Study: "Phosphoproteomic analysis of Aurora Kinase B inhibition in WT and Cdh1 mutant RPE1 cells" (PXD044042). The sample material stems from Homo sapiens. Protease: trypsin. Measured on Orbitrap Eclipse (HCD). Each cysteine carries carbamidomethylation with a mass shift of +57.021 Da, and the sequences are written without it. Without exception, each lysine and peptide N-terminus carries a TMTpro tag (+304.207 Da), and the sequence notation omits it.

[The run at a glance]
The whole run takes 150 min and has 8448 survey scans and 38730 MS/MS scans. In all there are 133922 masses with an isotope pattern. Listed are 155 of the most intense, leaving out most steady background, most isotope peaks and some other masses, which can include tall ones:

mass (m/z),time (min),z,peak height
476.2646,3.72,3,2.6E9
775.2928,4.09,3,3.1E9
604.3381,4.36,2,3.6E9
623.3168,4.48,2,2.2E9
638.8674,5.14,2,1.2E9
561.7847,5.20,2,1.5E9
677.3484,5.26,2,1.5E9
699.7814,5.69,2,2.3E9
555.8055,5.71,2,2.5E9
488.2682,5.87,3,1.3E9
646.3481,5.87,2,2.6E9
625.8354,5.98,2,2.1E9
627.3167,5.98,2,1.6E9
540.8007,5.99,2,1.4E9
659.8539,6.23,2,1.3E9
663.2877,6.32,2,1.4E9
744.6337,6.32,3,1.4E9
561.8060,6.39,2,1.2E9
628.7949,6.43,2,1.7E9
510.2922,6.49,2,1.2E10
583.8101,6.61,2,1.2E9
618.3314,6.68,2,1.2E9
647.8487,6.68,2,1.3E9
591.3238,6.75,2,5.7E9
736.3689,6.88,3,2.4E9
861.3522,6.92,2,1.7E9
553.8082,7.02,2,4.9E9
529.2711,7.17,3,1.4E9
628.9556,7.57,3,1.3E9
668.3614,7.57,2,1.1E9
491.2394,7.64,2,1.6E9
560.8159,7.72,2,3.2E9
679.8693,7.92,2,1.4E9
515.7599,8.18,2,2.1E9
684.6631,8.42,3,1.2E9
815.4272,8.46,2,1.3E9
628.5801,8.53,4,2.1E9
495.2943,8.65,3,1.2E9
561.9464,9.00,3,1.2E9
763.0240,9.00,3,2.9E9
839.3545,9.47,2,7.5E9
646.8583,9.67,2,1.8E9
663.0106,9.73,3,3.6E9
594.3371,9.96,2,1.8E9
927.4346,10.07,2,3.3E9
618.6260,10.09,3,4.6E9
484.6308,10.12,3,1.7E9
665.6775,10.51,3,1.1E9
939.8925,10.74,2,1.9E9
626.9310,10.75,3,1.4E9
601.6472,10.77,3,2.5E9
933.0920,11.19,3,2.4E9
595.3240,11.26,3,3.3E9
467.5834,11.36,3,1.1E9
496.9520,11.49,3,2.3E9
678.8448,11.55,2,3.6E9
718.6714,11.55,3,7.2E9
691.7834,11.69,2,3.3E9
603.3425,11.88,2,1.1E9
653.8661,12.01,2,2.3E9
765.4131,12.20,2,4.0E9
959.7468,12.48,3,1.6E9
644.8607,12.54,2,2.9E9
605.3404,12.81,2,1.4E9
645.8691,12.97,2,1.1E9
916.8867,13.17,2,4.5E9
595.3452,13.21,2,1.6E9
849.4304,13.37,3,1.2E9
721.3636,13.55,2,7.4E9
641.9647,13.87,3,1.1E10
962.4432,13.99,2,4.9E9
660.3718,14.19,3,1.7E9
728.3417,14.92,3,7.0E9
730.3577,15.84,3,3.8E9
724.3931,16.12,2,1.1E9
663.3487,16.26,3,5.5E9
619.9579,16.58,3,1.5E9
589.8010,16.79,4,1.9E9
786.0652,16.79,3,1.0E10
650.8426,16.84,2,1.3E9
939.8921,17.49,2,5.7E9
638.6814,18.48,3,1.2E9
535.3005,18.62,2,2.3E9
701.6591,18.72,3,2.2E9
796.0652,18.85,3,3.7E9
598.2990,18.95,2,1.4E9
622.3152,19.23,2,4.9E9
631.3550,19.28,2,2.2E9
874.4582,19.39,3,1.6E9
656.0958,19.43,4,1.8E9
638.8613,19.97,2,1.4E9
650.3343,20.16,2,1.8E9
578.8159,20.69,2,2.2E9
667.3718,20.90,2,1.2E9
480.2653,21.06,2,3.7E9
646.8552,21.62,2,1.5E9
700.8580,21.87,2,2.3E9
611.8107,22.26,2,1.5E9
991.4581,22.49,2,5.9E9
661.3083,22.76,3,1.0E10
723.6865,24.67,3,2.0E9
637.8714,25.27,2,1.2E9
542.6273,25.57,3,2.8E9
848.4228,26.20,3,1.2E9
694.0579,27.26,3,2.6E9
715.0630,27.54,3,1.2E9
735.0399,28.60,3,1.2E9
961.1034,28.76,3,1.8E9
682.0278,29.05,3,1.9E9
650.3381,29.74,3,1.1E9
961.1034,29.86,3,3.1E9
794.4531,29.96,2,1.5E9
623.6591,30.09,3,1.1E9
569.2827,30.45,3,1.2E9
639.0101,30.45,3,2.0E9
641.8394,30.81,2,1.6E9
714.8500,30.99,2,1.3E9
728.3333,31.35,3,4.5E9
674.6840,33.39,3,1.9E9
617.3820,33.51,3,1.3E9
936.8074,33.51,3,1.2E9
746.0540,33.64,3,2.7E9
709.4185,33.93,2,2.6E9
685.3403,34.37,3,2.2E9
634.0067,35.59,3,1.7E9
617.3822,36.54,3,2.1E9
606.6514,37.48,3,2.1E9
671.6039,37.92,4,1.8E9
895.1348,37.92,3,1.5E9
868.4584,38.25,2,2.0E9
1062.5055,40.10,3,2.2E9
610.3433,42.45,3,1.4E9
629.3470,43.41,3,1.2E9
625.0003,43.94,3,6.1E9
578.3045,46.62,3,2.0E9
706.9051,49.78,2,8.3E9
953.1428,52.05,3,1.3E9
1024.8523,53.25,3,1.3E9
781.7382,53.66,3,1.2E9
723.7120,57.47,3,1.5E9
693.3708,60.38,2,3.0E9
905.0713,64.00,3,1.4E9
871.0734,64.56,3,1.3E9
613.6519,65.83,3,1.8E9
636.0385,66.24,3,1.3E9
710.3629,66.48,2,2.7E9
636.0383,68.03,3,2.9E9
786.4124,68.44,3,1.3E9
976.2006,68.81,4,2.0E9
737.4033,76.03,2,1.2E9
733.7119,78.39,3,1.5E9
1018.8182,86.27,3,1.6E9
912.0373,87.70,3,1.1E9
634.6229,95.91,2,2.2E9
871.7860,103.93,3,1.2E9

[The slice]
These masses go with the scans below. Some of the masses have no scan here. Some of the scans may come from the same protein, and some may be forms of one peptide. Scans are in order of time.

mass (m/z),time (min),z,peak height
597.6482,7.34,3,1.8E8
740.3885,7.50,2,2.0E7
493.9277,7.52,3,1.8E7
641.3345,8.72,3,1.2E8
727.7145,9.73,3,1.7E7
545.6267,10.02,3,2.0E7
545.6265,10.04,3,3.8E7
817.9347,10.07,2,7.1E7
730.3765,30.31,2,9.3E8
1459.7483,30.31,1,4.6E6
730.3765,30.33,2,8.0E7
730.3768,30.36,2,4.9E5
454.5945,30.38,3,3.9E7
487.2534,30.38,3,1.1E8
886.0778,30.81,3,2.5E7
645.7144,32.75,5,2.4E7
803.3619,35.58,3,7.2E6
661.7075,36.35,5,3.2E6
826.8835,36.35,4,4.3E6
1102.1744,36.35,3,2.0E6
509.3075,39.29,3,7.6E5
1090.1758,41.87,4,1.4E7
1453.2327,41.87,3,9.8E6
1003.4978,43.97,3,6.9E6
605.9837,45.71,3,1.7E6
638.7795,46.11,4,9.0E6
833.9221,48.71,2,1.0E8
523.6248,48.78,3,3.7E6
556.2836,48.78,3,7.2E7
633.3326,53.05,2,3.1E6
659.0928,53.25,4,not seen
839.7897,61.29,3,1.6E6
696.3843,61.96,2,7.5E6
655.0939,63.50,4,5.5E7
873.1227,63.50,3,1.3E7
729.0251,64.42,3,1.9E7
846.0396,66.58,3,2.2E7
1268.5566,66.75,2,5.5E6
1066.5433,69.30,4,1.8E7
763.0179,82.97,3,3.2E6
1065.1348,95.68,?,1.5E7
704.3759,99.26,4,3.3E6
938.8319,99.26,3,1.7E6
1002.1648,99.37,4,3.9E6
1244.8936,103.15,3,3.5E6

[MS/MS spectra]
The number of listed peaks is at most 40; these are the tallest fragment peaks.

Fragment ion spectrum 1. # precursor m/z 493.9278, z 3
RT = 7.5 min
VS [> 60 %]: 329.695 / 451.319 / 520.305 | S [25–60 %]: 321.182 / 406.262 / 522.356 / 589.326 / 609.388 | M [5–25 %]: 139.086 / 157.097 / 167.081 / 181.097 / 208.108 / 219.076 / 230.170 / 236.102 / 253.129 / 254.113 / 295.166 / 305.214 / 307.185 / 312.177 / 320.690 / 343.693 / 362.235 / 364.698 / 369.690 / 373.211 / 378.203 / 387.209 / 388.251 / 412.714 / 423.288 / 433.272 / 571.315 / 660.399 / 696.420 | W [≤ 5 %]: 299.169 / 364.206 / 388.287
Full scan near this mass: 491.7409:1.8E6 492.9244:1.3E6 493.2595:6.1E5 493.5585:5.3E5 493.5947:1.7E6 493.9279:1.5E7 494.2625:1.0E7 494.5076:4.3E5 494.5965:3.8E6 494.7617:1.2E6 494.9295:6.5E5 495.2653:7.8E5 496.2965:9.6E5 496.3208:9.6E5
Peaks accounted for: y1 451.319; y2 522.356; y3 609.388; y4 696.420; b1 406.262; b2 520.305; b3-H3PO4 589.326; cleaved tag 305.214
Suggested sequence: TNS(+79.97)PSSAK, confident
Protein: E3 ubiquitin-protein ligase TRIP12 (TRIP12, Q14669)

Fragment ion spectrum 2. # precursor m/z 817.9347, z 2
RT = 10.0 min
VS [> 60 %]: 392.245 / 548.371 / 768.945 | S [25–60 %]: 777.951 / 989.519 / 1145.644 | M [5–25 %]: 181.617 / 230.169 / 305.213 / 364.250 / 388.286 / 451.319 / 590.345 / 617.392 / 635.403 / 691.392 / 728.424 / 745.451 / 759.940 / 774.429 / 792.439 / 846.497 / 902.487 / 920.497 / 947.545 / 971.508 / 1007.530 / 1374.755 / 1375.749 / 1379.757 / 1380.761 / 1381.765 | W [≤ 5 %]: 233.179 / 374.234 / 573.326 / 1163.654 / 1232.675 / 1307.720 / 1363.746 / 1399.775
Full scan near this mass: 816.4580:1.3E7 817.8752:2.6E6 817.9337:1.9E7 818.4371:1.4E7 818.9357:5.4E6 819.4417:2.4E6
Peaks accounted for: y1 451.319; y2 548.371; b1 392.245; b3 590.345; b4 691.392; b5 792.439; b6 920.497; y3-H3PO4 617.392; y4-H3PO4 745.451; y5-H3PO4 846.497; y6-H3PO4 947.545; y8-H3PO4 1145.644; y8-H3PO4²⁺ 573.326; b5-H2O 774.429; b6-H2O 902.487; b7-H3PO4 989.519; a1 364.250; precursor-H3PO4²⁺ 768.945; cleaved tag 305.213
Suggested sequence: SPTTTQS(+79.97)PK, confident
Protein: E3 ubiquitin-protein ligase TRIP12 (TRIP12, Q14669)

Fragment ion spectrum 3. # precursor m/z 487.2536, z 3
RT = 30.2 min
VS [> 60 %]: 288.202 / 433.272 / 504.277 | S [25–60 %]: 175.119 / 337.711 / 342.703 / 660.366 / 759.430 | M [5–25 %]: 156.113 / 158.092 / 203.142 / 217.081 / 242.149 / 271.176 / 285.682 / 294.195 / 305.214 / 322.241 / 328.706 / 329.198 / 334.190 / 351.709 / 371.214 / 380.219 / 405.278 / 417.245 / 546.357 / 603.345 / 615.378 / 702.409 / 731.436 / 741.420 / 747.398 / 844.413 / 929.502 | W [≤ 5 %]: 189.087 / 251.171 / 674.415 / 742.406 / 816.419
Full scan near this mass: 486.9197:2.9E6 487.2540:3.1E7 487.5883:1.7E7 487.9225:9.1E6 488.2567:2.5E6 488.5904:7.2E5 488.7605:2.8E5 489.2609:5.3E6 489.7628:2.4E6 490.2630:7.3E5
Peaks accounted for: y1 175.119; y2 288.202; y3 417.245; y4 504.277; y5 603.345; y6 660.366; y7 747.398; b1 433.272; b2 546.357; y1-NH3 158.092; y2-NH3 271.176; y8-H3PO4 816.419; y9-H3PO4 929.502; b3-H3PO4 615.378; b4-H3PO4 702.409; b5-H3PO4 759.430; a1 405.278; internal SE-CO 189.087; internal SE 217.081; cleaved tag 305.214
Suggested sequence: QLS(+79.97)SGVSEIR, fairly confident
Protein: Heat shock protein beta-1 (HSPB1, P04792)

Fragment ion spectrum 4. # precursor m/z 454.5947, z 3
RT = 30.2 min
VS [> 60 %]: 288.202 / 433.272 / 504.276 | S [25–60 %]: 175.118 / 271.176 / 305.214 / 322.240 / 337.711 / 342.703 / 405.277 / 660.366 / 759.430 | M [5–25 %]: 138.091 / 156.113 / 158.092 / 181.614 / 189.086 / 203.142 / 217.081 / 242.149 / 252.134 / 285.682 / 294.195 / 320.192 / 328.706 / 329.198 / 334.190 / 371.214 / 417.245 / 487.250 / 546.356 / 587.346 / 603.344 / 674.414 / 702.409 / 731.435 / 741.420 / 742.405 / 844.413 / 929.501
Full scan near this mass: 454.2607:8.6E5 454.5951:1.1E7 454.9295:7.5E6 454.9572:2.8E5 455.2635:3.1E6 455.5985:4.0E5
Peaks accounted for: y1 175.118; y2 288.202; y3 417.245; y4 504.276; y5 603.344; y6 660.366; y9 929.501; b1 433.272; b2 546.356; b4 702.409; b5 759.430; y1-NH3 158.092; y2-NH3 271.176; y4-NH3 487.250; b5-H2O 741.420; b5-NH3 742.405; a1 405.277; a4 674.414; a5 731.435; internal SE-CO 189.086; internal SE 217.081; cleaved tag 305.214
Suggested sequence: QLS(-18.01)SGVSEIR, tentative; alternatively QLSS(-18.01)GVSEIR, tentative
The doubt is over which residue is modified.
Protein: Heat shock protein beta-1 (HSPB1, P04792)

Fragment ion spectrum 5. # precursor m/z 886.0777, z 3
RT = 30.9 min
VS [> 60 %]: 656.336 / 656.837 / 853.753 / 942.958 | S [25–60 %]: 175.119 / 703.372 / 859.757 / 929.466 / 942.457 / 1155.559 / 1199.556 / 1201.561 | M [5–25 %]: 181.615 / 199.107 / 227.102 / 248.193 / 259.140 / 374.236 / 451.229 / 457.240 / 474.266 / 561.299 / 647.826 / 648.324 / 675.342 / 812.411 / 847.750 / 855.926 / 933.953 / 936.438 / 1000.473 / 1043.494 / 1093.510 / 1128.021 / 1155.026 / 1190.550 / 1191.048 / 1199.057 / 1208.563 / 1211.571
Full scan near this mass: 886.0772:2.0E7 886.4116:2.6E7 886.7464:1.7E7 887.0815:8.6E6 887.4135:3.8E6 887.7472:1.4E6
Peaks accounted for: y1 175.119; y4 474.266; y5 561.299; y7 703.372; y9 929.466; y11 1155.559; y12²⁺ 656.336; y18²⁺ 942.457; y2-NH3 259.140; y4-NH3 457.240; y12-NH3²⁺ 647.826; y18-NH3²⁺ 933.953; b3-H3PO4 675.342; b6-H3PO4 936.438; y12-NH3²⁺+i 648.324; y12²⁺+i 656.837
Suggested sequence: S(+79.97)WDSSSPVDRPEPEAASPTTR, confident
Protein: Zinc finger C3HC-type protein 1 (ZC3HC1, Q86WB0)

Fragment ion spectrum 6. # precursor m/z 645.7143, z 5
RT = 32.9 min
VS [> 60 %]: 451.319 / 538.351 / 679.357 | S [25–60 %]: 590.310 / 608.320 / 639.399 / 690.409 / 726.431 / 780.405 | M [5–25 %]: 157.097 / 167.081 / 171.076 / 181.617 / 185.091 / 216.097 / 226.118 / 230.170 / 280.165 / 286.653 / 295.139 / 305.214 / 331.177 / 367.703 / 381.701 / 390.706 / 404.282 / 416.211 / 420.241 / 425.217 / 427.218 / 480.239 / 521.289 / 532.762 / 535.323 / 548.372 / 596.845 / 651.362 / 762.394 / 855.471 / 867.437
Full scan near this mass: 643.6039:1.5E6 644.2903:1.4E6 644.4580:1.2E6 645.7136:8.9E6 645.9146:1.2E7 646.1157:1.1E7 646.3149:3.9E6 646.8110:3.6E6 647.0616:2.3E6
Peaks accounted for: y1 451.319; y2 538.351; y3 639.399; y4 726.431; y5 855.471; b1 420.241; b2 521.289; b3 608.320; b4 679.357; b5 780.405; b6 867.437; b3-H2O 590.310; b5-H2O 762.394; a4 651.362; internal SP-CO 157.097; internal SP-H2O 167.081; internal SP 185.091; internal SQ 216.097; internal PQ 226.118; internal PSLE 427.218; cleaved tag 305.214
Suggested sequence: DTSATSQS(+79.97)VNGSPQAEQPSLESTSK, tentative; alternatively DTSATSQSVNGS(+79.97)PQAEQPSLESTSK, doubtful; alternatively DTSATS(+79.97)QSVNGSPQAEQPSLESTSK, doubtful
The doubt is over which residue is modified.
Protein: Zinc finger C3HC-type protein 1 (ZC3HC1, Q86WB0)

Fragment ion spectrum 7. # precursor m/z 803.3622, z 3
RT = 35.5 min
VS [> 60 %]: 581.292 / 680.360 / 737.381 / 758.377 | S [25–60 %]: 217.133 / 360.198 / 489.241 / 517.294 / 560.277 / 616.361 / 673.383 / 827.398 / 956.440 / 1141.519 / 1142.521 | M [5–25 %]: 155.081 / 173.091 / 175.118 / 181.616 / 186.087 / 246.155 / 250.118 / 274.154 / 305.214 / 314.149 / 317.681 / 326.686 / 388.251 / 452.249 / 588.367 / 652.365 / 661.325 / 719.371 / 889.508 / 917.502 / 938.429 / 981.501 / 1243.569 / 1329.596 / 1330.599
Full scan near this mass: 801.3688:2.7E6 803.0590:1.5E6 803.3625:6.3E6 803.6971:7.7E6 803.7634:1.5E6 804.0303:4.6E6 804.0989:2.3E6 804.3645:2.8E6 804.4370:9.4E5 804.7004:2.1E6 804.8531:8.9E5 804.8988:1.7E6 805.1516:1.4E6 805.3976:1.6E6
Peaks accounted for: y1 175.118; y2 246.155; y3 360.198; y4 489.241; y5 560.277; y6 661.325; y7 758.377; b1 452.249; b2 581.292; b3 680.360; b4 737.381; b6 981.501; y8-H3PO4 827.398; y9-H3PO4 956.440; y11-H3PO4 1141.519; y13-H3PO4 1329.596; b2-CH4SO 517.294; b3-CH4SO 616.361; b4-CH4SO 673.383; b4-H2O 719.371; b6-CH4SO 917.502; a3 652.365; internal GP 155.081; internal TA 173.091; internal GQ 186.087; cleaved tag 305.214; y11-H3PO4+i 1142.521; y13-H3PO4+i 1330.599
Suggested sequence: M(+15.99)EVGPFSTGQES(+79.97)PTAENAR, confident
Protein: Ribosomal biogenesis protein LAS1L (LAS1L, Q9Y4W2)

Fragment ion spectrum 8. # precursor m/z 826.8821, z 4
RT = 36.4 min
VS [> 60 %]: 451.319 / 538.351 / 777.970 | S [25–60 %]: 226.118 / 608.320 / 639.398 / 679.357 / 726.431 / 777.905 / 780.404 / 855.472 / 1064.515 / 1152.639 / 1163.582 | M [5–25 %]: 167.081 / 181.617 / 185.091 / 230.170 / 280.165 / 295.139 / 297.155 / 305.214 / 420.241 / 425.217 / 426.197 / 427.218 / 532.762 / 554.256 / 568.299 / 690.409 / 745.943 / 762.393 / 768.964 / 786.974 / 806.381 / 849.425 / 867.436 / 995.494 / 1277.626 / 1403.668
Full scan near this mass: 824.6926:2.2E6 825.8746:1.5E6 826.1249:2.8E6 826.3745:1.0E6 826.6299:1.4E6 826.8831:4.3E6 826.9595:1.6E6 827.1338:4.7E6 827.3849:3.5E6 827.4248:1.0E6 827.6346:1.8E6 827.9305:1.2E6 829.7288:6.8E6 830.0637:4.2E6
Peaks accounted for: y1 451.319; y2 538.351; y3 639.398; y4 726.431; y5 855.472; y8 1152.639; b1 420.241; b3 608.320; b4 679.357; b5 780.404; b6 867.436; b7 995.494; b5-H2O 762.393; b6-H2O 849.425; b8-H3PO4 1064.515; b9-H3PO4 1163.582; b10-H3PO4 1277.626; internal PS-H2O 167.081; internal PS 185.091; internal PQ 226.118; internal PQA 297.155; internal PQAE 426.197; internal PSLE 427.218; internal PQAEQ 554.256; cleaved tag 305.214
Suggested sequence: DTSATSQS(+79.97)VNGS(+79.97)PQAEQPSLESTSK, fairly confident
Protein: Zinc finger C3HC-type protein 1 (ZC3HC1, Q86WB0)

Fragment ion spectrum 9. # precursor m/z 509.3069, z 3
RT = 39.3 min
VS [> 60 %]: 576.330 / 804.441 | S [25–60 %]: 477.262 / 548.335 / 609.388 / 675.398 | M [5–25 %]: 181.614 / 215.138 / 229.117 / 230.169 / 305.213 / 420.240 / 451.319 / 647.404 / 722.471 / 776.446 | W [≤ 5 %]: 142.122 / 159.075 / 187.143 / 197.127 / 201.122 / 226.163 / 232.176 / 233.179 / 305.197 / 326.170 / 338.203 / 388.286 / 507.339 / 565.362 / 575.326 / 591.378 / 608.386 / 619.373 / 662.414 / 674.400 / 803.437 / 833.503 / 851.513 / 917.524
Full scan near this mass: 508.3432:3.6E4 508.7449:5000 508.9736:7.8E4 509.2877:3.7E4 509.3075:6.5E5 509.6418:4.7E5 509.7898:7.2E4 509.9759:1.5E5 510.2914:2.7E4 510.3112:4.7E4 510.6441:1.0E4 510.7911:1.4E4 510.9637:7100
Peaks accounted for: y1 451.319; y1²⁺ 226.163; y3 609.388; y3²⁺ 305.197; y4 722.471; y5 851.513; b1 420.240; b2 477.262; b3 576.330; b4 675.398; b5 804.441; b6 917.524; y3-H2O 591.378; y5-H2O 833.503; a3 548.335; a4 647.404; a5 776.446; internal TG 159.075; internal IT-CO 187.143; internal IT-H2O 197.127; internal VE-CO 201.122; internal IT 215.138; internal VE 229.117; cleaved tag 305.213
Suggested sequence: DGVVEITGK, confident
Protein: Heat shock protein beta-1 (HSPB1, P04792)

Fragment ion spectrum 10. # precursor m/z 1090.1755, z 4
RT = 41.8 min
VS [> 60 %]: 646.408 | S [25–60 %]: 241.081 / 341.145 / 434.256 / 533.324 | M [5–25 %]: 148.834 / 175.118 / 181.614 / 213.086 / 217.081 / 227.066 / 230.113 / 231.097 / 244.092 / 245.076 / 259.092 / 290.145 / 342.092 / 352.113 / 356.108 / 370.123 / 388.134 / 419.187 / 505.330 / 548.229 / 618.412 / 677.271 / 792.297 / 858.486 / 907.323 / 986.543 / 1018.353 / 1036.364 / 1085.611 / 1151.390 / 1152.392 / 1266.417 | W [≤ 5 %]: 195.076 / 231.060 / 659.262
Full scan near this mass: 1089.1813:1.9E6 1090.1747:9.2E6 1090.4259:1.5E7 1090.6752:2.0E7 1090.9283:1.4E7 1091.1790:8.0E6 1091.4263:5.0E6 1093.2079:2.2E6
Peaks accounted for: y1 175.118; y2 290.145; y3 419.187; y4 548.229; y5 677.271; y6 792.297; y7 907.323; y8 1036.364; y9 1151.390; y10 1266.417; b1 434.256; b2 533.324; b3 646.408; b5 858.486; b6 986.543; b7 1085.611; y5-H2O 659.262; y8-H2O 1018.353; a2 505.330; a3 618.412; internal PD 213.086; internal ED-CO 217.081; internal ED-H2O 227.066; internal DD 231.060; internal EE-CO 231.097; internal EE-H2O 241.081; internal DQ 244.092; internal ED 245.076; internal EE 259.092; internal PDQ 341.145; internal EEE-H2O 370.123; internal EEE 388.134; y9+i 1152.392
Suggested sequence: EVLPDQVEEEEENDDQEEEEEDEDDEDDEEEDR, confident
Protein: Ribosomal biogenesis protein LAS1L (LAS1L, Q9Y4W2)

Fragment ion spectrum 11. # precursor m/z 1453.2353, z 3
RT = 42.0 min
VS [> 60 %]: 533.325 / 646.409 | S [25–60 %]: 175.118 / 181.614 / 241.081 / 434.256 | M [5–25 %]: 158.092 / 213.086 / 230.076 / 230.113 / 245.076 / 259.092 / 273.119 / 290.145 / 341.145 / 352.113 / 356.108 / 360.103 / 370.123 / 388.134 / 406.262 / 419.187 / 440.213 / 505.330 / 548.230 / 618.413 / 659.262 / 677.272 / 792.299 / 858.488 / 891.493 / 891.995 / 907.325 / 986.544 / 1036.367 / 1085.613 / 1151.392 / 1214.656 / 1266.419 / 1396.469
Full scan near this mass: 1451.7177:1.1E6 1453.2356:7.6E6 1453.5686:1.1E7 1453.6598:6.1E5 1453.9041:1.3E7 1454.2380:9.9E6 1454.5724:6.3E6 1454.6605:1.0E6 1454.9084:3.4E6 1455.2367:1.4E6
The same neutral mass as scan 10, at another charge and at about the same time. The peaks in common include scan 10's y3, y4, y5, y6, y7, y8, y9 and y10.
Peaks accounted for: y1 175.118; y2 290.145; y3 419.187; y4 548.230; y5 677.272; y6 792.299; y7 907.325; y8 1036.367; y9 1151.392; y10 1266.419; b1 434.256; b2 533.325; b3 646.409; b5 858.488; b6 986.544; b7 1085.613; b8 1214.656; y1-NH3 158.092; y2-NH3 273.119; y5-H2O 659.262; a1 406.262; a2 505.330; a3 618.413; internal PD 213.086; internal ND 230.076; internal EE-H2O 241.081; internal ED 245.076; internal EE 259.092; internal PDQ 341.145; internal DED 360.103; internal EEE-H2O 370.123; internal EEE 388.134; internal PDQV 440.213
Suggested sequence: EVLPDQVEEEEENDDQEEEEEDEDDEDDEEEDR, confident
Protein: Ribosomal biogenesis protein LAS1L (LAS1L, Q9Y4W2)

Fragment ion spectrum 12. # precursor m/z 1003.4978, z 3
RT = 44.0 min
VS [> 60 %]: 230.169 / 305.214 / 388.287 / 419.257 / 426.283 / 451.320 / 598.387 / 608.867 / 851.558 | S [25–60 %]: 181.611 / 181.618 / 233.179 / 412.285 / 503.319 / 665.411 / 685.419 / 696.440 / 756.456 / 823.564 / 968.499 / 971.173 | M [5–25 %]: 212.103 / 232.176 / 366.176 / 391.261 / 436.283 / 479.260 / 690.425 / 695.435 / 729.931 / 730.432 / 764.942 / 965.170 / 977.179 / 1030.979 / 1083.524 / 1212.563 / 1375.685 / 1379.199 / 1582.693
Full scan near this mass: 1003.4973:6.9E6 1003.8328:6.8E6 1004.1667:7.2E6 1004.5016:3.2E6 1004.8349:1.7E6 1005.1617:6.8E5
Peaks accounted for: nothing assigned
Suggested sequence: unknown

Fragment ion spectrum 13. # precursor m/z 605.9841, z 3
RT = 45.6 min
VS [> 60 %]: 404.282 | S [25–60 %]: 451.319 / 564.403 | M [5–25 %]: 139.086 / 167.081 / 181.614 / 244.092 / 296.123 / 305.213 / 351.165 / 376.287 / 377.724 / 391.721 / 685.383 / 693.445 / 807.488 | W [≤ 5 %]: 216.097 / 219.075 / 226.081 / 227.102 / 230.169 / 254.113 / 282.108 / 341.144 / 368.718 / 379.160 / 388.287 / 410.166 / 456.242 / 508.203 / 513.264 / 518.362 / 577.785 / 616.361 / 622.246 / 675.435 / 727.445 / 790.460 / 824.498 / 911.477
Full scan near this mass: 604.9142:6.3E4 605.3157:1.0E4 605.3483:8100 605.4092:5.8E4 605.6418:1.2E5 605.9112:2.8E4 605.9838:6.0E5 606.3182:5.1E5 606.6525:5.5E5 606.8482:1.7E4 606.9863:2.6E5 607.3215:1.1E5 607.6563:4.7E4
Peaks accounted for: y1 451.319; y2 564.403; y3 693.445; y4 807.488; b1 404.282; b3 616.361; y3-H2O 675.435; y4-NH3 790.460; b4-H3PO4 685.383; b6-H3PO4 911.477; a1 376.287; internal EN-CO 216.097; internal EN-H2O 226.081; internal PE 227.102; internal EN 244.092; internal PEN 341.144; cleaved tag 305.213
Suggested sequence: VPDS(+79.97)PENELK, confident
Protein: InaD-like protein (PATJ, Q8NI35)

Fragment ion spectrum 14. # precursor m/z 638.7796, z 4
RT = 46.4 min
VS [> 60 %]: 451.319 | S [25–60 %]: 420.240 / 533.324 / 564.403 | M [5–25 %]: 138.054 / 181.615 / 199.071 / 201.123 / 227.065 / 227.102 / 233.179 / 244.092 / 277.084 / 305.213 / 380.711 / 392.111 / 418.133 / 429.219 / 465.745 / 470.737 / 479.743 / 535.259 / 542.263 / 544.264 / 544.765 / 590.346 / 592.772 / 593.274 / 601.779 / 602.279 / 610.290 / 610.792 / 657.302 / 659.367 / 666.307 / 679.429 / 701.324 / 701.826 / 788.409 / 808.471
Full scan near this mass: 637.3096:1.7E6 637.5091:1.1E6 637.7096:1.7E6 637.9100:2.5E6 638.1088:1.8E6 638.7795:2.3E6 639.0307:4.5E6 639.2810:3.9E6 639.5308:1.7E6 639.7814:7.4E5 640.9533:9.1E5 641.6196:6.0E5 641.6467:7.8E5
Peaks accounted for: y1 451.319; y2 564.403; y3 679.429; y4 808.471; b1 420.240; b2 533.324; b3 590.346; b4-H3PO4 659.367; b5-H3PO4 788.409; internal DQ 244.092; internal M(+15.99)E 277.084; internal M(+15.99)ED 392.111; cleaved tag 305.213
Suggested sequence: DIGS(+79.97)ES(+79.97)TEDQAM(+15.99)EDIK, tentative; alternatively DIGS(+79.97)EST(+79.97)EDQAM(+15.99)EDIK, doubtful; alternatively DIGSES(+79.97)T(+79.97)EDQAM(+15.99)EDIK, doubtful
The doubt is over which residue is modified.
Protein: Alpha-S1-casein (CSN1S1, P02662, Bos taurus), a common contaminant

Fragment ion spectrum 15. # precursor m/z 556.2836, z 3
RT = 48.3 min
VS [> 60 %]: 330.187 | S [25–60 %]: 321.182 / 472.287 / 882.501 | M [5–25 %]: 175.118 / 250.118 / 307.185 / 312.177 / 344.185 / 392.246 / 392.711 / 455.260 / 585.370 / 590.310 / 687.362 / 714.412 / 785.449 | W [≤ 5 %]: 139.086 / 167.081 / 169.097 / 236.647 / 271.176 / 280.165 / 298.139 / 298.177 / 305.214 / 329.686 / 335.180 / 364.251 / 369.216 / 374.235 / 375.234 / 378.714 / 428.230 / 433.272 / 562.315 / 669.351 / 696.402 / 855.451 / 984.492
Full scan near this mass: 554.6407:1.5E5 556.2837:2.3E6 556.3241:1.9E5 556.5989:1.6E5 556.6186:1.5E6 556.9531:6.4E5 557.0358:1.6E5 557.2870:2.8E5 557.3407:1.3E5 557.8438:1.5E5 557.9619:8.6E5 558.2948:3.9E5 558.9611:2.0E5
Peaks accounted for: y1 175.118; y3 375.234; y4 472.287; y4²⁺ 236.647; y5 585.370; y6 714.412; y7 785.449; y8 882.501; b1 392.246; y2-NH3 271.176; y4-NH3 455.260; y6-H2O 696.402; b3-H3PO4 590.310; b4-H3PO4 687.362; b6-H3PO4 855.451; b7-H3PO4 984.492; a1 364.251; internal PA 169.097; internal LPS-H2O 280.165; internal PAE 298.139; internal LPS 298.177; cleaved tag 305.214
Suggested sequence: SES(+79.97)PPAELPSLR, confident
Protein: E3 ubiquitin-protein ligase TRIP12 (TRIP12, Q14669)

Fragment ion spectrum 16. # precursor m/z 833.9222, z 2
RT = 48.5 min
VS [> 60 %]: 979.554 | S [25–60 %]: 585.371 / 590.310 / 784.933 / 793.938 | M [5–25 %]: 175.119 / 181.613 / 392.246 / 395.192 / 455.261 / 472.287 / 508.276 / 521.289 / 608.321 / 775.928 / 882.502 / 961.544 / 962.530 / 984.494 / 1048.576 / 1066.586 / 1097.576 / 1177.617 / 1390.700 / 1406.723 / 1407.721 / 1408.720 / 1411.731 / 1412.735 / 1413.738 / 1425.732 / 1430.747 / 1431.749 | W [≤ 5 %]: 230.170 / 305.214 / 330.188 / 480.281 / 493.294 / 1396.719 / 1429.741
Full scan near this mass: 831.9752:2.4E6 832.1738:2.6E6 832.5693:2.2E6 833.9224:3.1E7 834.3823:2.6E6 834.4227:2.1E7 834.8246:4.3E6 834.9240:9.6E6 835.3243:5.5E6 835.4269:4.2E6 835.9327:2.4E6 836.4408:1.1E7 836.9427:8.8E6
The same neutral mass as scan 15, in a different charge state and at about the same time. The peaks in common include scan 15's b1, y1, y4, y5 and y8.
Peaks accounted for: y1 175.119; y4 472.287; y5 585.371; y8 882.502; y9 979.554; b1 392.246; b2 521.289; y4-NH3 455.261; y9-H2O 961.544; y9-NH3 962.530; y10-H3PO4 1048.576; y11-H3PO4 1177.617; b3-H3PO4 590.310; b7-H3PO4 984.494; b8-H3PO4 1097.576; a2 493.294; precursor-H3PO4²⁺ 784.933; internal PPAE 395.192; internal PPAEL 508.276; cleaved tag 305.214
Suggested sequence: SES(+79.97)PPAELPSLR, confident
Protein: E3 ubiquitin-protein ligase TRIP12 (TRIP12, Q14669)

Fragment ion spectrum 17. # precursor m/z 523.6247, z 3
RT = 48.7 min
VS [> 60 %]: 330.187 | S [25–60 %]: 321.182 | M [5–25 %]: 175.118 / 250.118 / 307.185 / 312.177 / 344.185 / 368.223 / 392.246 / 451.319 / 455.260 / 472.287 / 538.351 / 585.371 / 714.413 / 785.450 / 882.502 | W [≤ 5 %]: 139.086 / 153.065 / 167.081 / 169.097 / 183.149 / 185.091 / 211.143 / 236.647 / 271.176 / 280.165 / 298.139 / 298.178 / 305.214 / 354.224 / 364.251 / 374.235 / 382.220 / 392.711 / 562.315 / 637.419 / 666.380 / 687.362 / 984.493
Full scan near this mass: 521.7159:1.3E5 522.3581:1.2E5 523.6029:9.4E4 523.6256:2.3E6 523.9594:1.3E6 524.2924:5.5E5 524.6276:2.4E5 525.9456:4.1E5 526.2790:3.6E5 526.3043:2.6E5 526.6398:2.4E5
Compared with scan 15, this peptide measures about 97.98 Da lighter. Shared peaks include scan 15's b1, y1, y4, y4²⁺, y5, y6, y7 and y8.
Peaks accounted for: y1 175.118; y4 472.287; y4²⁺ 236.647; y5 585.371; y6 714.413; y7 785.450; y8 882.502; b1 392.246; b4 687.362; b7 984.493; y2-NH3 271.176; y4-NH3 455.260; a1 364.251; a3 562.315; internal LPS-H2O 280.165; internal PAE 298.139; internal LPS 298.178; cleaved tag 305.214
Suggested sequence: SES(-18.01)PPAELPSLR, leaning; alternatively S(-18.01)ESPPAELPSLR, doubtful; alternatively SE(-18.01)SPPAELPSLR, doubtful
The doubt is over which residue is modified.
Protein: E3 ubiquitin-protein ligase TRIP12 (TRIP12, Q14669)

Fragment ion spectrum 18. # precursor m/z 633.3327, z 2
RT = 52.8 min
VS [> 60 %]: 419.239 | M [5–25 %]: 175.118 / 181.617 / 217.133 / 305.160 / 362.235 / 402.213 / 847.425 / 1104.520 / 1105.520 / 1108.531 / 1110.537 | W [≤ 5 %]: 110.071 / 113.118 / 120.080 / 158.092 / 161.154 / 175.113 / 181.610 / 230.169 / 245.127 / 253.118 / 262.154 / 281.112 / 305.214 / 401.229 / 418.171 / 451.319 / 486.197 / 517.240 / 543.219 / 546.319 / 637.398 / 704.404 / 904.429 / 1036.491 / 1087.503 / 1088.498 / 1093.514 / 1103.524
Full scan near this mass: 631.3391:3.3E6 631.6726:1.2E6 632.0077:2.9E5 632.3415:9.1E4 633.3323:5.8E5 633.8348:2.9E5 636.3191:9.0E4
Peaks accounted for: y1 175.118; y3 419.239; y7 904.429; b1 362.235; b3 546.319; b5 847.425; y1-NH3 158.092; y2-NH3 305.160; y3-H2O 401.229; y3-NH3 402.213; y4-NH3 517.240; internal PF-CO 217.133; internal PF 245.127; internal PSWD 486.197; imm(F) 120.080; cleaved tag 305.214
Suggested sequence: GPSWDPFR, fairly confident
Protein: Heat shock protein beta-1 (HSPB1, P04792)

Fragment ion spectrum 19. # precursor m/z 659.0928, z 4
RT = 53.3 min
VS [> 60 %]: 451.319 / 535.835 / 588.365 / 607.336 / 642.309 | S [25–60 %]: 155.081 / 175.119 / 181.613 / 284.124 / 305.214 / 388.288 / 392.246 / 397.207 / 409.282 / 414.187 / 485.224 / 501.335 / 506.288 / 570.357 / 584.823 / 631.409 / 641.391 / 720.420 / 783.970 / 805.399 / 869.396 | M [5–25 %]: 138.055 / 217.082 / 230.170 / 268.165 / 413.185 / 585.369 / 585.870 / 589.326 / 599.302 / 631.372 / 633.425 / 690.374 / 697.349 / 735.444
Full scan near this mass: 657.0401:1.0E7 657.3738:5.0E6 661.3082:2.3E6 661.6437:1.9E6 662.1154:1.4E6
Peaks accounted for: y1 451.319; y4²⁺ 409.282; y7²⁺ 584.823; b1 392.246; b4 697.349; b6 869.396; y7-H3PO4²⁺ 535.835; y8-H3PO4²⁺ 585.369; b5-CH4SO 690.374; b6-CH4SO 805.399; internal PGL 268.165; internal PGLE 397.207; cleaved tag 305.214; y8-H3PO4²⁺+i 585.870
Suggested sequence: SM(+15.99)GTGDTPGLEVPSS(+79.97)PLRK, leaning; alternatively SM(+15.99)GTGDTPGLEVPS(+79.97)SPLRK, doubtful
The doubt is over which residue is modified.
Protein: Zinc finger C3HC-type protein 1 (ZC3HC1, Q86WB0)

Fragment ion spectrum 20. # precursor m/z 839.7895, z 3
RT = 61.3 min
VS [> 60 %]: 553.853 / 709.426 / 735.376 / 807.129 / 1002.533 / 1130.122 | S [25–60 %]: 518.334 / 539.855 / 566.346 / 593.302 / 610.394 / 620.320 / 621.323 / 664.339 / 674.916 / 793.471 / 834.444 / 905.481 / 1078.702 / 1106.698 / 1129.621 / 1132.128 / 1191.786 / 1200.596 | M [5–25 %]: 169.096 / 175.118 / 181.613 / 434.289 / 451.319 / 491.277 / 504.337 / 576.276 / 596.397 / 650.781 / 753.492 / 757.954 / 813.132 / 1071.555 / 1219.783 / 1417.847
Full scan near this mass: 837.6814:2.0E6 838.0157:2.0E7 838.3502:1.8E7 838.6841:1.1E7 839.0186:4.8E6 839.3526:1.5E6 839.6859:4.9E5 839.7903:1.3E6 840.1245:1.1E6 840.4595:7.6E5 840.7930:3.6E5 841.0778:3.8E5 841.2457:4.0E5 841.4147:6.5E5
Peaks accounted for: y1 175.118; y5 593.302; y6 664.339; y7 735.376; y8 834.444; y9 905.481; y10 1002.533; b5²⁺ 434.289; b7²⁺ 518.334; b8 1106.698; b8²⁺ 553.853; b9 1219.783; b9²⁺ 610.394; b10²⁺ 674.916; y5-NH3 576.276; y11-H3PO4 1071.555; y12-H3PO4 1200.596; b4-NH3 753.492; b11-H3PO4 1417.847; b11-H3PO4²⁺ 709.426; b12-H3PO4²⁺ 757.954; b13-H3PO4²⁺ 793.471; a8 1078.702; a9 1191.786; precursor-H3PO4³⁺ 807.129; internal PA 169.096
Suggested sequence: VRPLPPAAIES(+79.97)PAVAAPAYSR, confident
Protein: Heat shock protein beta-1 (HSPB1, P04792)

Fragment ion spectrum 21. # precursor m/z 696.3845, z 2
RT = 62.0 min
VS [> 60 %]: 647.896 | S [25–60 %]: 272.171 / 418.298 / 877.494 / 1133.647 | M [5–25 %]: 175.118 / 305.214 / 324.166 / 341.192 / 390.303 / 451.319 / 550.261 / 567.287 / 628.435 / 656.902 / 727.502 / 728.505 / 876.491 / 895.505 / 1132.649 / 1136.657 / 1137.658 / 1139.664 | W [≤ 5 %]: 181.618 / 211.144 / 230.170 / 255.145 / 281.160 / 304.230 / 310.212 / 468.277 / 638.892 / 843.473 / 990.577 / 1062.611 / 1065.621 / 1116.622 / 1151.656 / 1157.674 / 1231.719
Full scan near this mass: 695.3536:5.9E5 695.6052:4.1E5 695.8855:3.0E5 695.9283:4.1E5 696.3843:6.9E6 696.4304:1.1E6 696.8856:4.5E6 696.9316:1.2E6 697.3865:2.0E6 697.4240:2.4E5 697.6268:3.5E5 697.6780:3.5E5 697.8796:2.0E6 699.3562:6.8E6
Peaks accounted for: y1 175.118; y2 272.171; b1 418.298; b3 628.435; b4 727.502; y2-NH3 255.145; y3-H3PO4 341.192; y5-H3PO4 567.287; y8-H3PO4 876.491; a1 390.303; internal PLV 310.212; cleaved tag 305.214
Suggested sequence: LPLVPES(+79.97)PR, confident
Protein: Zinc finger C3HC-type protein 1 (ZC3HC1, Q86WB0)

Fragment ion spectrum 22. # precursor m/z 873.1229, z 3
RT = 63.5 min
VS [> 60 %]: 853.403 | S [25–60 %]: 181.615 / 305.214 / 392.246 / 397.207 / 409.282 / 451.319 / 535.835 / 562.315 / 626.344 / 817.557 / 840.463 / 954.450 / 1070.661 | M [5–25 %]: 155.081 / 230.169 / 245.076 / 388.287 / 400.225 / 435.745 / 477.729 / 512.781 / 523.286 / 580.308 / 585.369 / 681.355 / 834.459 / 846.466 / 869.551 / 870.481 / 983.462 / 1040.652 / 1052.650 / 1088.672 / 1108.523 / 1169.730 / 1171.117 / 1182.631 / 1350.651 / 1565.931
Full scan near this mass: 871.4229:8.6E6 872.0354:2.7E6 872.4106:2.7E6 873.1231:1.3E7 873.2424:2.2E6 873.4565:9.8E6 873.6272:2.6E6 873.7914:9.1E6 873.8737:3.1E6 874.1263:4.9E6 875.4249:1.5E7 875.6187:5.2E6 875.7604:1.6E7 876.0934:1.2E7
Peaks accounted for: y1 451.319; y4 817.557; y4²⁺ 409.282; b1 392.246; b2 523.286; b3 580.308; b4 681.355; b6 853.403; b7 954.450; b9 1108.523; b11 1350.651; y7-H3PO4 1070.661; y7-H3PO4²⁺ 535.835; y8-H3PO4 1169.730; y8-H3PO4²⁺ 585.369; y12-H3PO4 1565.931; precursor-H3PO4³⁺ 840.463; internal PG 155.081; internal PGLE 397.207; cleaved tag 305.214
Suggested sequence: SMGTGDTPGLEVPSS(+79.97)PLRK, fairly confident; alternatively SMGTGDTPGLEVPS(+79.97)SPLRK, doubtful
The doubt is over which residue is modified.
Protein: Zinc finger C3HC-type protein 1 (ZC3HC1, Q86WB0)

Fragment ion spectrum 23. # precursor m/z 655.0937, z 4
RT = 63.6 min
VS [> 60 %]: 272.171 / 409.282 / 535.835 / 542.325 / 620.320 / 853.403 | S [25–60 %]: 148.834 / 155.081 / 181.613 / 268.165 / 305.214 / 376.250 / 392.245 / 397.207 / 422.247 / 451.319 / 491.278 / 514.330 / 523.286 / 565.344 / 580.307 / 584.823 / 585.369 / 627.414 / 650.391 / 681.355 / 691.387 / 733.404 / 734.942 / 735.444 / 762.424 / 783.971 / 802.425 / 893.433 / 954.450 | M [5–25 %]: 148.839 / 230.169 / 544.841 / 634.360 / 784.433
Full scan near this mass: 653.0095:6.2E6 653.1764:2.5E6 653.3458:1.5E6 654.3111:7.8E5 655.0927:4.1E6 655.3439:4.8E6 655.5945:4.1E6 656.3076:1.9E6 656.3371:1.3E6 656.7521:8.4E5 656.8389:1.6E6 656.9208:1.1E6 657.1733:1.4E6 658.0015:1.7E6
Same neutral mass as scan 22, at another charge and at about the same time. The peaks in common include that scan's b1, b2, b3, b4, b6, b7, y1 and y4²⁺.
Peaks accounted for: y1 451.319; y4²⁺ 409.282; y7²⁺ 584.823; y8²⁺ 634.360; b1 392.245; b2 523.286; b3 580.307; b4 681.355; b6 853.403; b7 954.450; y7-H3PO4²⁺ 535.835; y8-H3PO4²⁺ 585.369; y11-H3PO4²⁺ 734.942; internal PGL 268.165; internal PGLE 397.207; cleaved tag 305.214; y11-H3PO4²⁺+i 735.444
Suggested sequence: SMGTGDTPGLEVPSS(+79.97)PLRK, leaning; alternatively SMGTGDTPGLEVPS(+79.97)SPLRK, doubtful
The doubt is over which residue is modified.
Protein: Zinc finger C3HC-type protein 1 (ZC3HC1, Q86WB0)

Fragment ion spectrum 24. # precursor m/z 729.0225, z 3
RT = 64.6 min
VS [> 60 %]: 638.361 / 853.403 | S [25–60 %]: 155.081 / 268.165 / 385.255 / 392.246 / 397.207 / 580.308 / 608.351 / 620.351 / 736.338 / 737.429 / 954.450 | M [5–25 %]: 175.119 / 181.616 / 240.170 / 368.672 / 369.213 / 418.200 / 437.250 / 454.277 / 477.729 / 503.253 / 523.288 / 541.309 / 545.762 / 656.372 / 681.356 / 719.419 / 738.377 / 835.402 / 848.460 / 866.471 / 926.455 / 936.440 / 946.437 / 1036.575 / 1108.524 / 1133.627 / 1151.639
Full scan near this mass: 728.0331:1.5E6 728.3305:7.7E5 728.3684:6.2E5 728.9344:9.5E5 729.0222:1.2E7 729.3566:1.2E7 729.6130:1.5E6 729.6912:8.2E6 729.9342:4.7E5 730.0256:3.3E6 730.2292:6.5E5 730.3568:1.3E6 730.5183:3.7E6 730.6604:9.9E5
Against scan 22, this peptide measures about 432.30 Da lighter. The peaks in common include that scan's b1, b2, b3, b4, b6, b7 and b9. Shifted by that mass: scan 22's y4 to 385.255 (y3 here).
Peaks accounted for: y1 175.119; y3 385.255; y6 736.338; y6²⁺ 368.672; y7 835.402; b1 392.246; b2 523.288; b3 580.308; b4 681.356; b5 738.377; b6 853.403; b7 954.450; b9 1108.524; y4-H3PO4 454.277; y5-H3PO4 541.309; y6-H3PO4 638.361; y7-H3PO4 737.429; y8-H3PO4 866.471; y8-H2O 946.437; y10-H3PO4 1036.575; y11-H3PO4 1133.627; b7-H2O 936.440; a7 926.455; internal PG 155.081; internal PGL 268.165; internal TPGL 369.213; internal PGLE 397.207
Suggested sequence: SMGTGDTPGLEVPSS(+79.97)PLR, confident
Protein: Zinc finger C3HC-type protein 1 (ZC3HC1, Q86WB0)

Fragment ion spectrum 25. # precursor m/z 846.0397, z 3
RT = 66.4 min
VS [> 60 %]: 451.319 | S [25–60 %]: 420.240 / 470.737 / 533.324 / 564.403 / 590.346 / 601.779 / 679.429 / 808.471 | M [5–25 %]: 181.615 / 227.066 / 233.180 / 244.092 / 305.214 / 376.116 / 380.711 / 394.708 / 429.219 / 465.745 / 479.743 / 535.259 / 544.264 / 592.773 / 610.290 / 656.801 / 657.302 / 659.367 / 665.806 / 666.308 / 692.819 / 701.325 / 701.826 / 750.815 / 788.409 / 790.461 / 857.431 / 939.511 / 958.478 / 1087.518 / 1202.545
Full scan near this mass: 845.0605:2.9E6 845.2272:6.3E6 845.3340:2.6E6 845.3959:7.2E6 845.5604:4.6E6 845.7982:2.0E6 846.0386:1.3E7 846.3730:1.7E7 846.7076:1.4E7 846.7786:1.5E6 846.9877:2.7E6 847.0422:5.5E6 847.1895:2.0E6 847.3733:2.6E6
Peaks accounted for: y1 451.319; y2 564.403; y3 679.429; y4 808.471; y5 939.511; b1 420.240; b2 533.324; b3 590.346; y4-H2O 790.461; b4-H3PO4 659.367; b5-H3PO4 788.409; internal DQ 244.092; internal MED 376.116; cleaved tag 305.214
Suggested sequence: DIGS(+79.97)ES(+79.97)TEDQAMEDIK, tentative; alternatively DIGS(+79.97)EST(+79.97)EDQAMEDIK, doubtful
The doubt is over which residue is modified.
Protein: Alpha-S1-casein (CSN1S1, P02662, Bos taurus), a common contaminant

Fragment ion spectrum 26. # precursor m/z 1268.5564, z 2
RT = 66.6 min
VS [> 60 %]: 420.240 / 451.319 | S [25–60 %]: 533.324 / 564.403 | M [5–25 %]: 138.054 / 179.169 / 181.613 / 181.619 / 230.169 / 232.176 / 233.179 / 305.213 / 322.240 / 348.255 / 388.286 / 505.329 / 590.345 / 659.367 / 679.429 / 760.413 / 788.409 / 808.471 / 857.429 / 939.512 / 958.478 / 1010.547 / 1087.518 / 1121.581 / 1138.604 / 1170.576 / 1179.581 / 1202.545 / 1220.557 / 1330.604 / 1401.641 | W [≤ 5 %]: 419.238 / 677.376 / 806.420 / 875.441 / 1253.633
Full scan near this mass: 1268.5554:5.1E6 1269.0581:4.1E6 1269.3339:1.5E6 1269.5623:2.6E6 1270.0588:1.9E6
Peaks accounted for: y1 451.319; y2 564.403; y3 679.429; y4 808.471; y5 939.512; y6 1010.547; y7 1138.604; y8 1253.633; b1 420.240; b2 533.324; b3 590.345; b4 677.376; b5 806.420; y7-NH3 1121.581; b4-H2O 659.367; b5-H2O 788.409; b6-H3PO4 875.441; a2 505.329; cleaved tag 305.213
Suggested sequence: DIGSES(+79.97)T(+79.97)EDQAMEDIK, confident
Protein: Alpha-S1-casein (CSN1S1, P02662, Bos taurus), a common contaminant

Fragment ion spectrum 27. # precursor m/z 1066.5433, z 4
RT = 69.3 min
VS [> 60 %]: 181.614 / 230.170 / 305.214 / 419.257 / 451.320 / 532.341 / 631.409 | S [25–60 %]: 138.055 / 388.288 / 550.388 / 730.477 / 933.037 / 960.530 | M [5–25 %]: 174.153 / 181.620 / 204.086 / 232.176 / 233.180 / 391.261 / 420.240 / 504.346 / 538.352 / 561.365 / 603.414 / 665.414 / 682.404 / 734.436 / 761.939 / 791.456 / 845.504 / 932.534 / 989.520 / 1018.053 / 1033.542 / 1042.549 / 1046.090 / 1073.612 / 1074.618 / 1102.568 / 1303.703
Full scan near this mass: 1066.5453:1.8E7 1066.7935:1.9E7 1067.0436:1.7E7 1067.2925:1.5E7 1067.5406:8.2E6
Peaks accounted for: y1 451.320; y2 550.388; y3 665.414; b1 419.257; b2 532.341; b3 631.409; b4 730.477; b5 845.504; b6 960.530; b7 1073.612; b9 1303.703; b11²⁺ 932.534; y4-H3PO4 734.436; a1 391.261; a2 504.346; a3 603.414; internal QK 561.365; internal TEQK 791.456; cleaved tag 305.214; b7+i 1074.618
Suggested sequence: NIVVDDITEQKPEPQDDGKS(+79.97)TES(+79.97)DVK, tentative; alternatively NIVVDDITEQKPEPQDDGKST(+79.97)ES(+79.97)DVK, doubtful
The doubt is over which residue is modified.
Protein: Ribosomal biogenesis protein LAS1L (LAS1L, Q9Y4W2)

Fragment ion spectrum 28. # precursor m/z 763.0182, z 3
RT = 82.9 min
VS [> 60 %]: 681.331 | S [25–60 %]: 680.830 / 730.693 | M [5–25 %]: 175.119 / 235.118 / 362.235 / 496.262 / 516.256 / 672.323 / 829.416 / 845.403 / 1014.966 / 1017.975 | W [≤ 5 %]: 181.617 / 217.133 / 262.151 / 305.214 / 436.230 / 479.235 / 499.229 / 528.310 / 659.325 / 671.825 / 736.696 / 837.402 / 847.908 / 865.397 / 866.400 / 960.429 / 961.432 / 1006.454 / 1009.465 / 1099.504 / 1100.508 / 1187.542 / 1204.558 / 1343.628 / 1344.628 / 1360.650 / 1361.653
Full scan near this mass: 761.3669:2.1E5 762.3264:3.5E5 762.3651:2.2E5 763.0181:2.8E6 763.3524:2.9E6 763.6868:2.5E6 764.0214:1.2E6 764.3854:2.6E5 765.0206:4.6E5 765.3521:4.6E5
Peaks accounted for: y1 175.119; y2 262.151; y4 496.262; y5 659.325; y6 845.403; y7 960.429; y10 1360.650; y10²⁺ 680.830; b1 362.235; y4-NH3 479.235; y8-NH3 1099.504; y10-NH3 1343.628; y10-H2O²⁺ 671.825; y10-NH3²⁺ 672.323; b3-H3PO4 528.310; b5-H3PO4 829.416; internal PH 235.118; internal DPFR 516.256; internal PFRDWY 865.397; cleaved tag 305.214; internal PFRDWY+i 866.400; y7+i 961.432; y8-NH3+i 1100.508; y10+i 1361.653
Suggested sequence: GPS(+79.97)WDPFRDWYPHSR, confident
Protein: Heat shock protein beta-1 (HSPB1, P04792)

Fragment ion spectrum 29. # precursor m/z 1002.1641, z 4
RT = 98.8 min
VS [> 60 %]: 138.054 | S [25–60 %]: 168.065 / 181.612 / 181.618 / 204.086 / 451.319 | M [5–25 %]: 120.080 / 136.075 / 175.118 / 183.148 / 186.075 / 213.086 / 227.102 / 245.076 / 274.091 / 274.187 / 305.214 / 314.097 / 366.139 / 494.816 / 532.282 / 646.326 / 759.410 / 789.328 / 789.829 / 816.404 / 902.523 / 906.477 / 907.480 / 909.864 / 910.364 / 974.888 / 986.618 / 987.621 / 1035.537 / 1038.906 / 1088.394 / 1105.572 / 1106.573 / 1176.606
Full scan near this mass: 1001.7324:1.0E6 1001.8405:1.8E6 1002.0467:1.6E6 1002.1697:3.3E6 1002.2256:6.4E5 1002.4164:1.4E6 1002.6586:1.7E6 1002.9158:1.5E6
Peaks accounted for: y1 175.118; y2 274.187; y5 532.282; y6 646.326; y7 759.410; y8 906.477; y10 1105.572; y11 1176.606; b11-H3PO4²⁺ 789.328; b16-NH3²⁺ 1088.394; imm(F) 120.080; cleaved tag 305.214; b11-H3PO4²⁺+i 789.829; y10+i 1106.573
Suggested sequence: VREDDEDS(+79.97)DDDGSDEEIDES(+79.97)LAAQFLNSGNVR, tentative; alternatively VREDDEDS(+79.97)DDDGS(+79.97)DEEIDESLAAQFLNSGNVR, doubtful
The doubt is over which residue is modified.
Protein: E3 ubiquitin-protein ligase TRIP12 (TRIP12, Q14669)

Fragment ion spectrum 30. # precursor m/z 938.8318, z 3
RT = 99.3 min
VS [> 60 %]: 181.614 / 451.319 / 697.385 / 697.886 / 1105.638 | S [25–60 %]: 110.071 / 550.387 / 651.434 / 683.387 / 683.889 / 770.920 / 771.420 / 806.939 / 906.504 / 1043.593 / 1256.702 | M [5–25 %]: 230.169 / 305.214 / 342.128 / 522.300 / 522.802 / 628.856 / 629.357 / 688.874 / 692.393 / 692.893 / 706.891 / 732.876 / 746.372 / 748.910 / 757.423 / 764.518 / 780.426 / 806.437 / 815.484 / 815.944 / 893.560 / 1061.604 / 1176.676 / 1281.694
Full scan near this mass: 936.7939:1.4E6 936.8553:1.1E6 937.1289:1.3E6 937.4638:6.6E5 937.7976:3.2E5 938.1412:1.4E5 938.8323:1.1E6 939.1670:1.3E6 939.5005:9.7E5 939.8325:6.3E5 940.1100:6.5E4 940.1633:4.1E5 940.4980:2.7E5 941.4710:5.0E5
Peaks accounted for: y1 451.319; y2 550.387; y3 651.434; y4 764.518; y5 893.560; y7 1105.638; y8 1176.676; b9²⁺ 746.372; b4-H3PO4 815.484; b6-H3PO4 1043.593; b6-H3PO4²⁺ 522.300; b8-H3PO4 1256.702; b8-H3PO4²⁺ 628.856; b9-H3PO4²⁺ 697.385; b10-H3PO4²⁺ 770.920; b11-H3PO4²⁺ 806.437; internal PDE 342.128; imm(H) 110.071; cleaved tag 305.214; b6-H3PO4²⁺+i 522.802; b8-H3PO4²⁺+i 629.357; b9-H3PO4²⁺+i 697.886; b10-H3PO4²⁺+i 771.420; b11-H3PO4²⁺+i 806.939
Suggested sequence: WRVS(+79.97)LDVNHFAPDELTVK, confident
Protein: Heat shock protein beta-1 (HSPB1, P04792)

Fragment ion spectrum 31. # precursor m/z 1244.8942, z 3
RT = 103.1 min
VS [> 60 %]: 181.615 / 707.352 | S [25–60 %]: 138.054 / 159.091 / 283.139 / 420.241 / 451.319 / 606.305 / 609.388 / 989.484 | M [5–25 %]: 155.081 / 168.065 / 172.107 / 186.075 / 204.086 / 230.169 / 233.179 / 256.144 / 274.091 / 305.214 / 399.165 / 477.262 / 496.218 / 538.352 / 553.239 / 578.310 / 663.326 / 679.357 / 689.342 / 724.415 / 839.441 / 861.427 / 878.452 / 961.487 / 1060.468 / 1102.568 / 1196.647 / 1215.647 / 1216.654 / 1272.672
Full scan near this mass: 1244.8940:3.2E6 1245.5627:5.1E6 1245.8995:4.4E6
Peaks accounted for: y1 451.319; y2 538.352; y3 609.388; y4 724.415; y5 839.441; b1 420.241; b2 477.262; b3 606.305; b4 707.352; b6 861.427; b7 989.484; b8 1102.568; b9 1215.647; b10 1272.672; y16-H3PO4²⁺ 1060.468; b4-H2O 689.342; a3 578.310; a4 679.357; a7 961.487; internal PG 155.081; internal PGQ 283.139; internal PWD 399.165; internal PPWD 496.218; imm(W) 159.091; cleaved tag 305.214; b9+i 1216.654
Suggested sequence: DGETPGQILGWGPPWDS(+79.97)AEEEEEDDASK, confident
Protein: NF-kappa-B inhibitor-like protein 1 (NFKBIL1, Q9UBC1)

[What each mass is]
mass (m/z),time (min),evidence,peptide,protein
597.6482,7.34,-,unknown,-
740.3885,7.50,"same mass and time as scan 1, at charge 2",TNS(+79.97)PSSAK,TRIP12
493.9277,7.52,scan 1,TNS(+79.97)PSSAK,TRIP12
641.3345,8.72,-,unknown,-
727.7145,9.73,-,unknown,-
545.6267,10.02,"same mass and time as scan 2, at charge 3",SPTTTQS(+79.97)PK,TRIP12
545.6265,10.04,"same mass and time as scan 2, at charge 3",SPTTTQS(+79.97)PK,TRIP12
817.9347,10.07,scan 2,SPTTTQS(+79.97)PK,TRIP12
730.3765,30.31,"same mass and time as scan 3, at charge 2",QLS(+79.97)SGVSEIR,HSPB1
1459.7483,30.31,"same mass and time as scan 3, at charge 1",QLS(+79.97)SGVSEIR,HSPB1
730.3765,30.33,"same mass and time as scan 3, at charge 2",QLS(+79.97)SGVSEIR,HSPB1
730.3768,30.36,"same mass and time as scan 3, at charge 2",QLS(+79.97)SGVSEIR,HSPB1
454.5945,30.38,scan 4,QLS(-18.01)SGVSEIR (site uncertain),HSPB1
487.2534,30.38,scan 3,QLS(+79.97)SGVSEIR,HSPB1
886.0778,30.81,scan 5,S(+79.97)WDSSSPVDRPEPEAASPTTR,ZC3HC1
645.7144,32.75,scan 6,DTSATSQS(+79.97)VNGSPQAEQPSLESTSK (site uncertain),ZC3HC1
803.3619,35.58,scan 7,M(+15.99)EVGPFSTGQES(+79.97)PTAENAR,LAS1L
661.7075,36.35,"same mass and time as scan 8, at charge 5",DTSATSQS(+79.97)VNGS(+79.97)PQAEQPSLESTSK,ZC3HC1
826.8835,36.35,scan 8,DTSATSQS(+79.97)VNGS(+79.97)PQAEQPSLESTSK,ZC3HC1
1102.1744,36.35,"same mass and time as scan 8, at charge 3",DTSATSQS(+79.97)VNGS(+79.97)PQAEQPSLESTSK,ZC3HC1
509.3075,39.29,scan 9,DGVVEITGK,HSPB1
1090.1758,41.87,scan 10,EVLPDQVEEEEENDDQEEEEEDEDDEDDEEEDR,LAS1L
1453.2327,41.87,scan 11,EVLPDQVEEEEENDDQEEEEEDEDDEDDEEEDR,LAS1L
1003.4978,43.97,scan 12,unknown,-
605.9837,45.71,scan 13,VPDS(+79.97)PENELK,PATJ
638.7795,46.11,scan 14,DIGS(+79.97)ES(+79.97)TEDQAM(+15.99)EDIK (site uncertain),"CSN1S1 of Bos taurus, a contaminant"
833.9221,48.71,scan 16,SES(+79.97)PPAELPSLR,TRIP12
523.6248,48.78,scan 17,SES(-18.01)PPAELPSLR (site uncertain),TRIP12
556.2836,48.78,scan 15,SES(+79.97)PPAELPSLR,TRIP12
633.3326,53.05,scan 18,GPSWDPFR,HSPB1
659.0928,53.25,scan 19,SM(+15.99)GTGDTPGLEVPSS(+79.97)PLRK (site uncertain),ZC3HC1
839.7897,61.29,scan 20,VRPLPPAAIES(+79.97)PAVAAPAYSR,HSPB1
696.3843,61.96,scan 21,LPLVPES(+79.97)PR,ZC3HC1
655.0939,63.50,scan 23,SMGTGDTPGLEVPSS(+79.97)PLRK (site uncertain),ZC3HC1
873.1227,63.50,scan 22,SMGTGDTPGLEVPSS(+79.97)PLRK (site uncertain),ZC3HC1
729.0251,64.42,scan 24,SMGTGDTPGLEVPSS(+79.97)PLR,ZC3HC1
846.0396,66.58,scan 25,DIGS(+79.97)ES(+79.97)TEDQAMEDIK (site uncertain),"CSN1S1 of Bos taurus, a contaminant"
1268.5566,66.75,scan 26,DIGSES(+79.97)T(+79.97)EDQAMEDIK,"CSN1S1 of Bos taurus, a contaminant"
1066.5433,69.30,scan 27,NIVVDDITEQKPEPQDDGKS(+79.97)TES(+79.97)DVK (site uncertain),LAS1L
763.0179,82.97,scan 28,GPS(+79.97)WDPFRDWYPHSR,HSPB1
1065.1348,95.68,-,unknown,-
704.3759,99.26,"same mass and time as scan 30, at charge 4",WRVS(+79.97)LDVNHFAPDELTVK,HSPB1
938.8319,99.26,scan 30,WRVS(+79.97)LDVNHFAPDELTVK,HSPB1
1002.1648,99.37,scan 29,VREDDEDS(+79.97)DDDGSDEEIDES(+79.97)LAAQFLNSGNVR (site uncertain),TRIP12
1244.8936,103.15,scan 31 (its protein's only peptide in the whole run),DGETPGQILGWGPPWDS(+79.97)AEEEEEDDASK,NFKBIL1 (rests on one peptide)

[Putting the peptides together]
- Scans 1, 2, 15, 16, 17 and 29: 4 peptides of E3 ubiquitin-protein ligase TRIP12 (TRIP12, Q14669). These scans cover residues 83-90, 310-321, 1030-1038 and 1310-1341 of its 1992 residues.
- Scans 3, 4, 9, 18, 20, 28 and 30: 6 peptides of Heat shock protein beta-1 (HSPB1, P04792). These scans cover residues 13-27, 55-75, 80-89, 95-112 and 115-123 of its 205 residues.
- Scans 5, 6, 8, 19, 21, 22, 23 and 24: 5 peptides of Zinc finger C3HC-type protein 1 (ZC3HC1, Q86WB0). These scans cover residues 51-75, 315-323, 354-374 and 381-399 of its 502 residues.
- Scans 7, 10, 11 and 27: 3 peptides of Ribosomal biogenesis protein LAS1L (LAS1L, Q9Y4W2). These scans cover residues 216-241 and 573-624 of its 734 residues.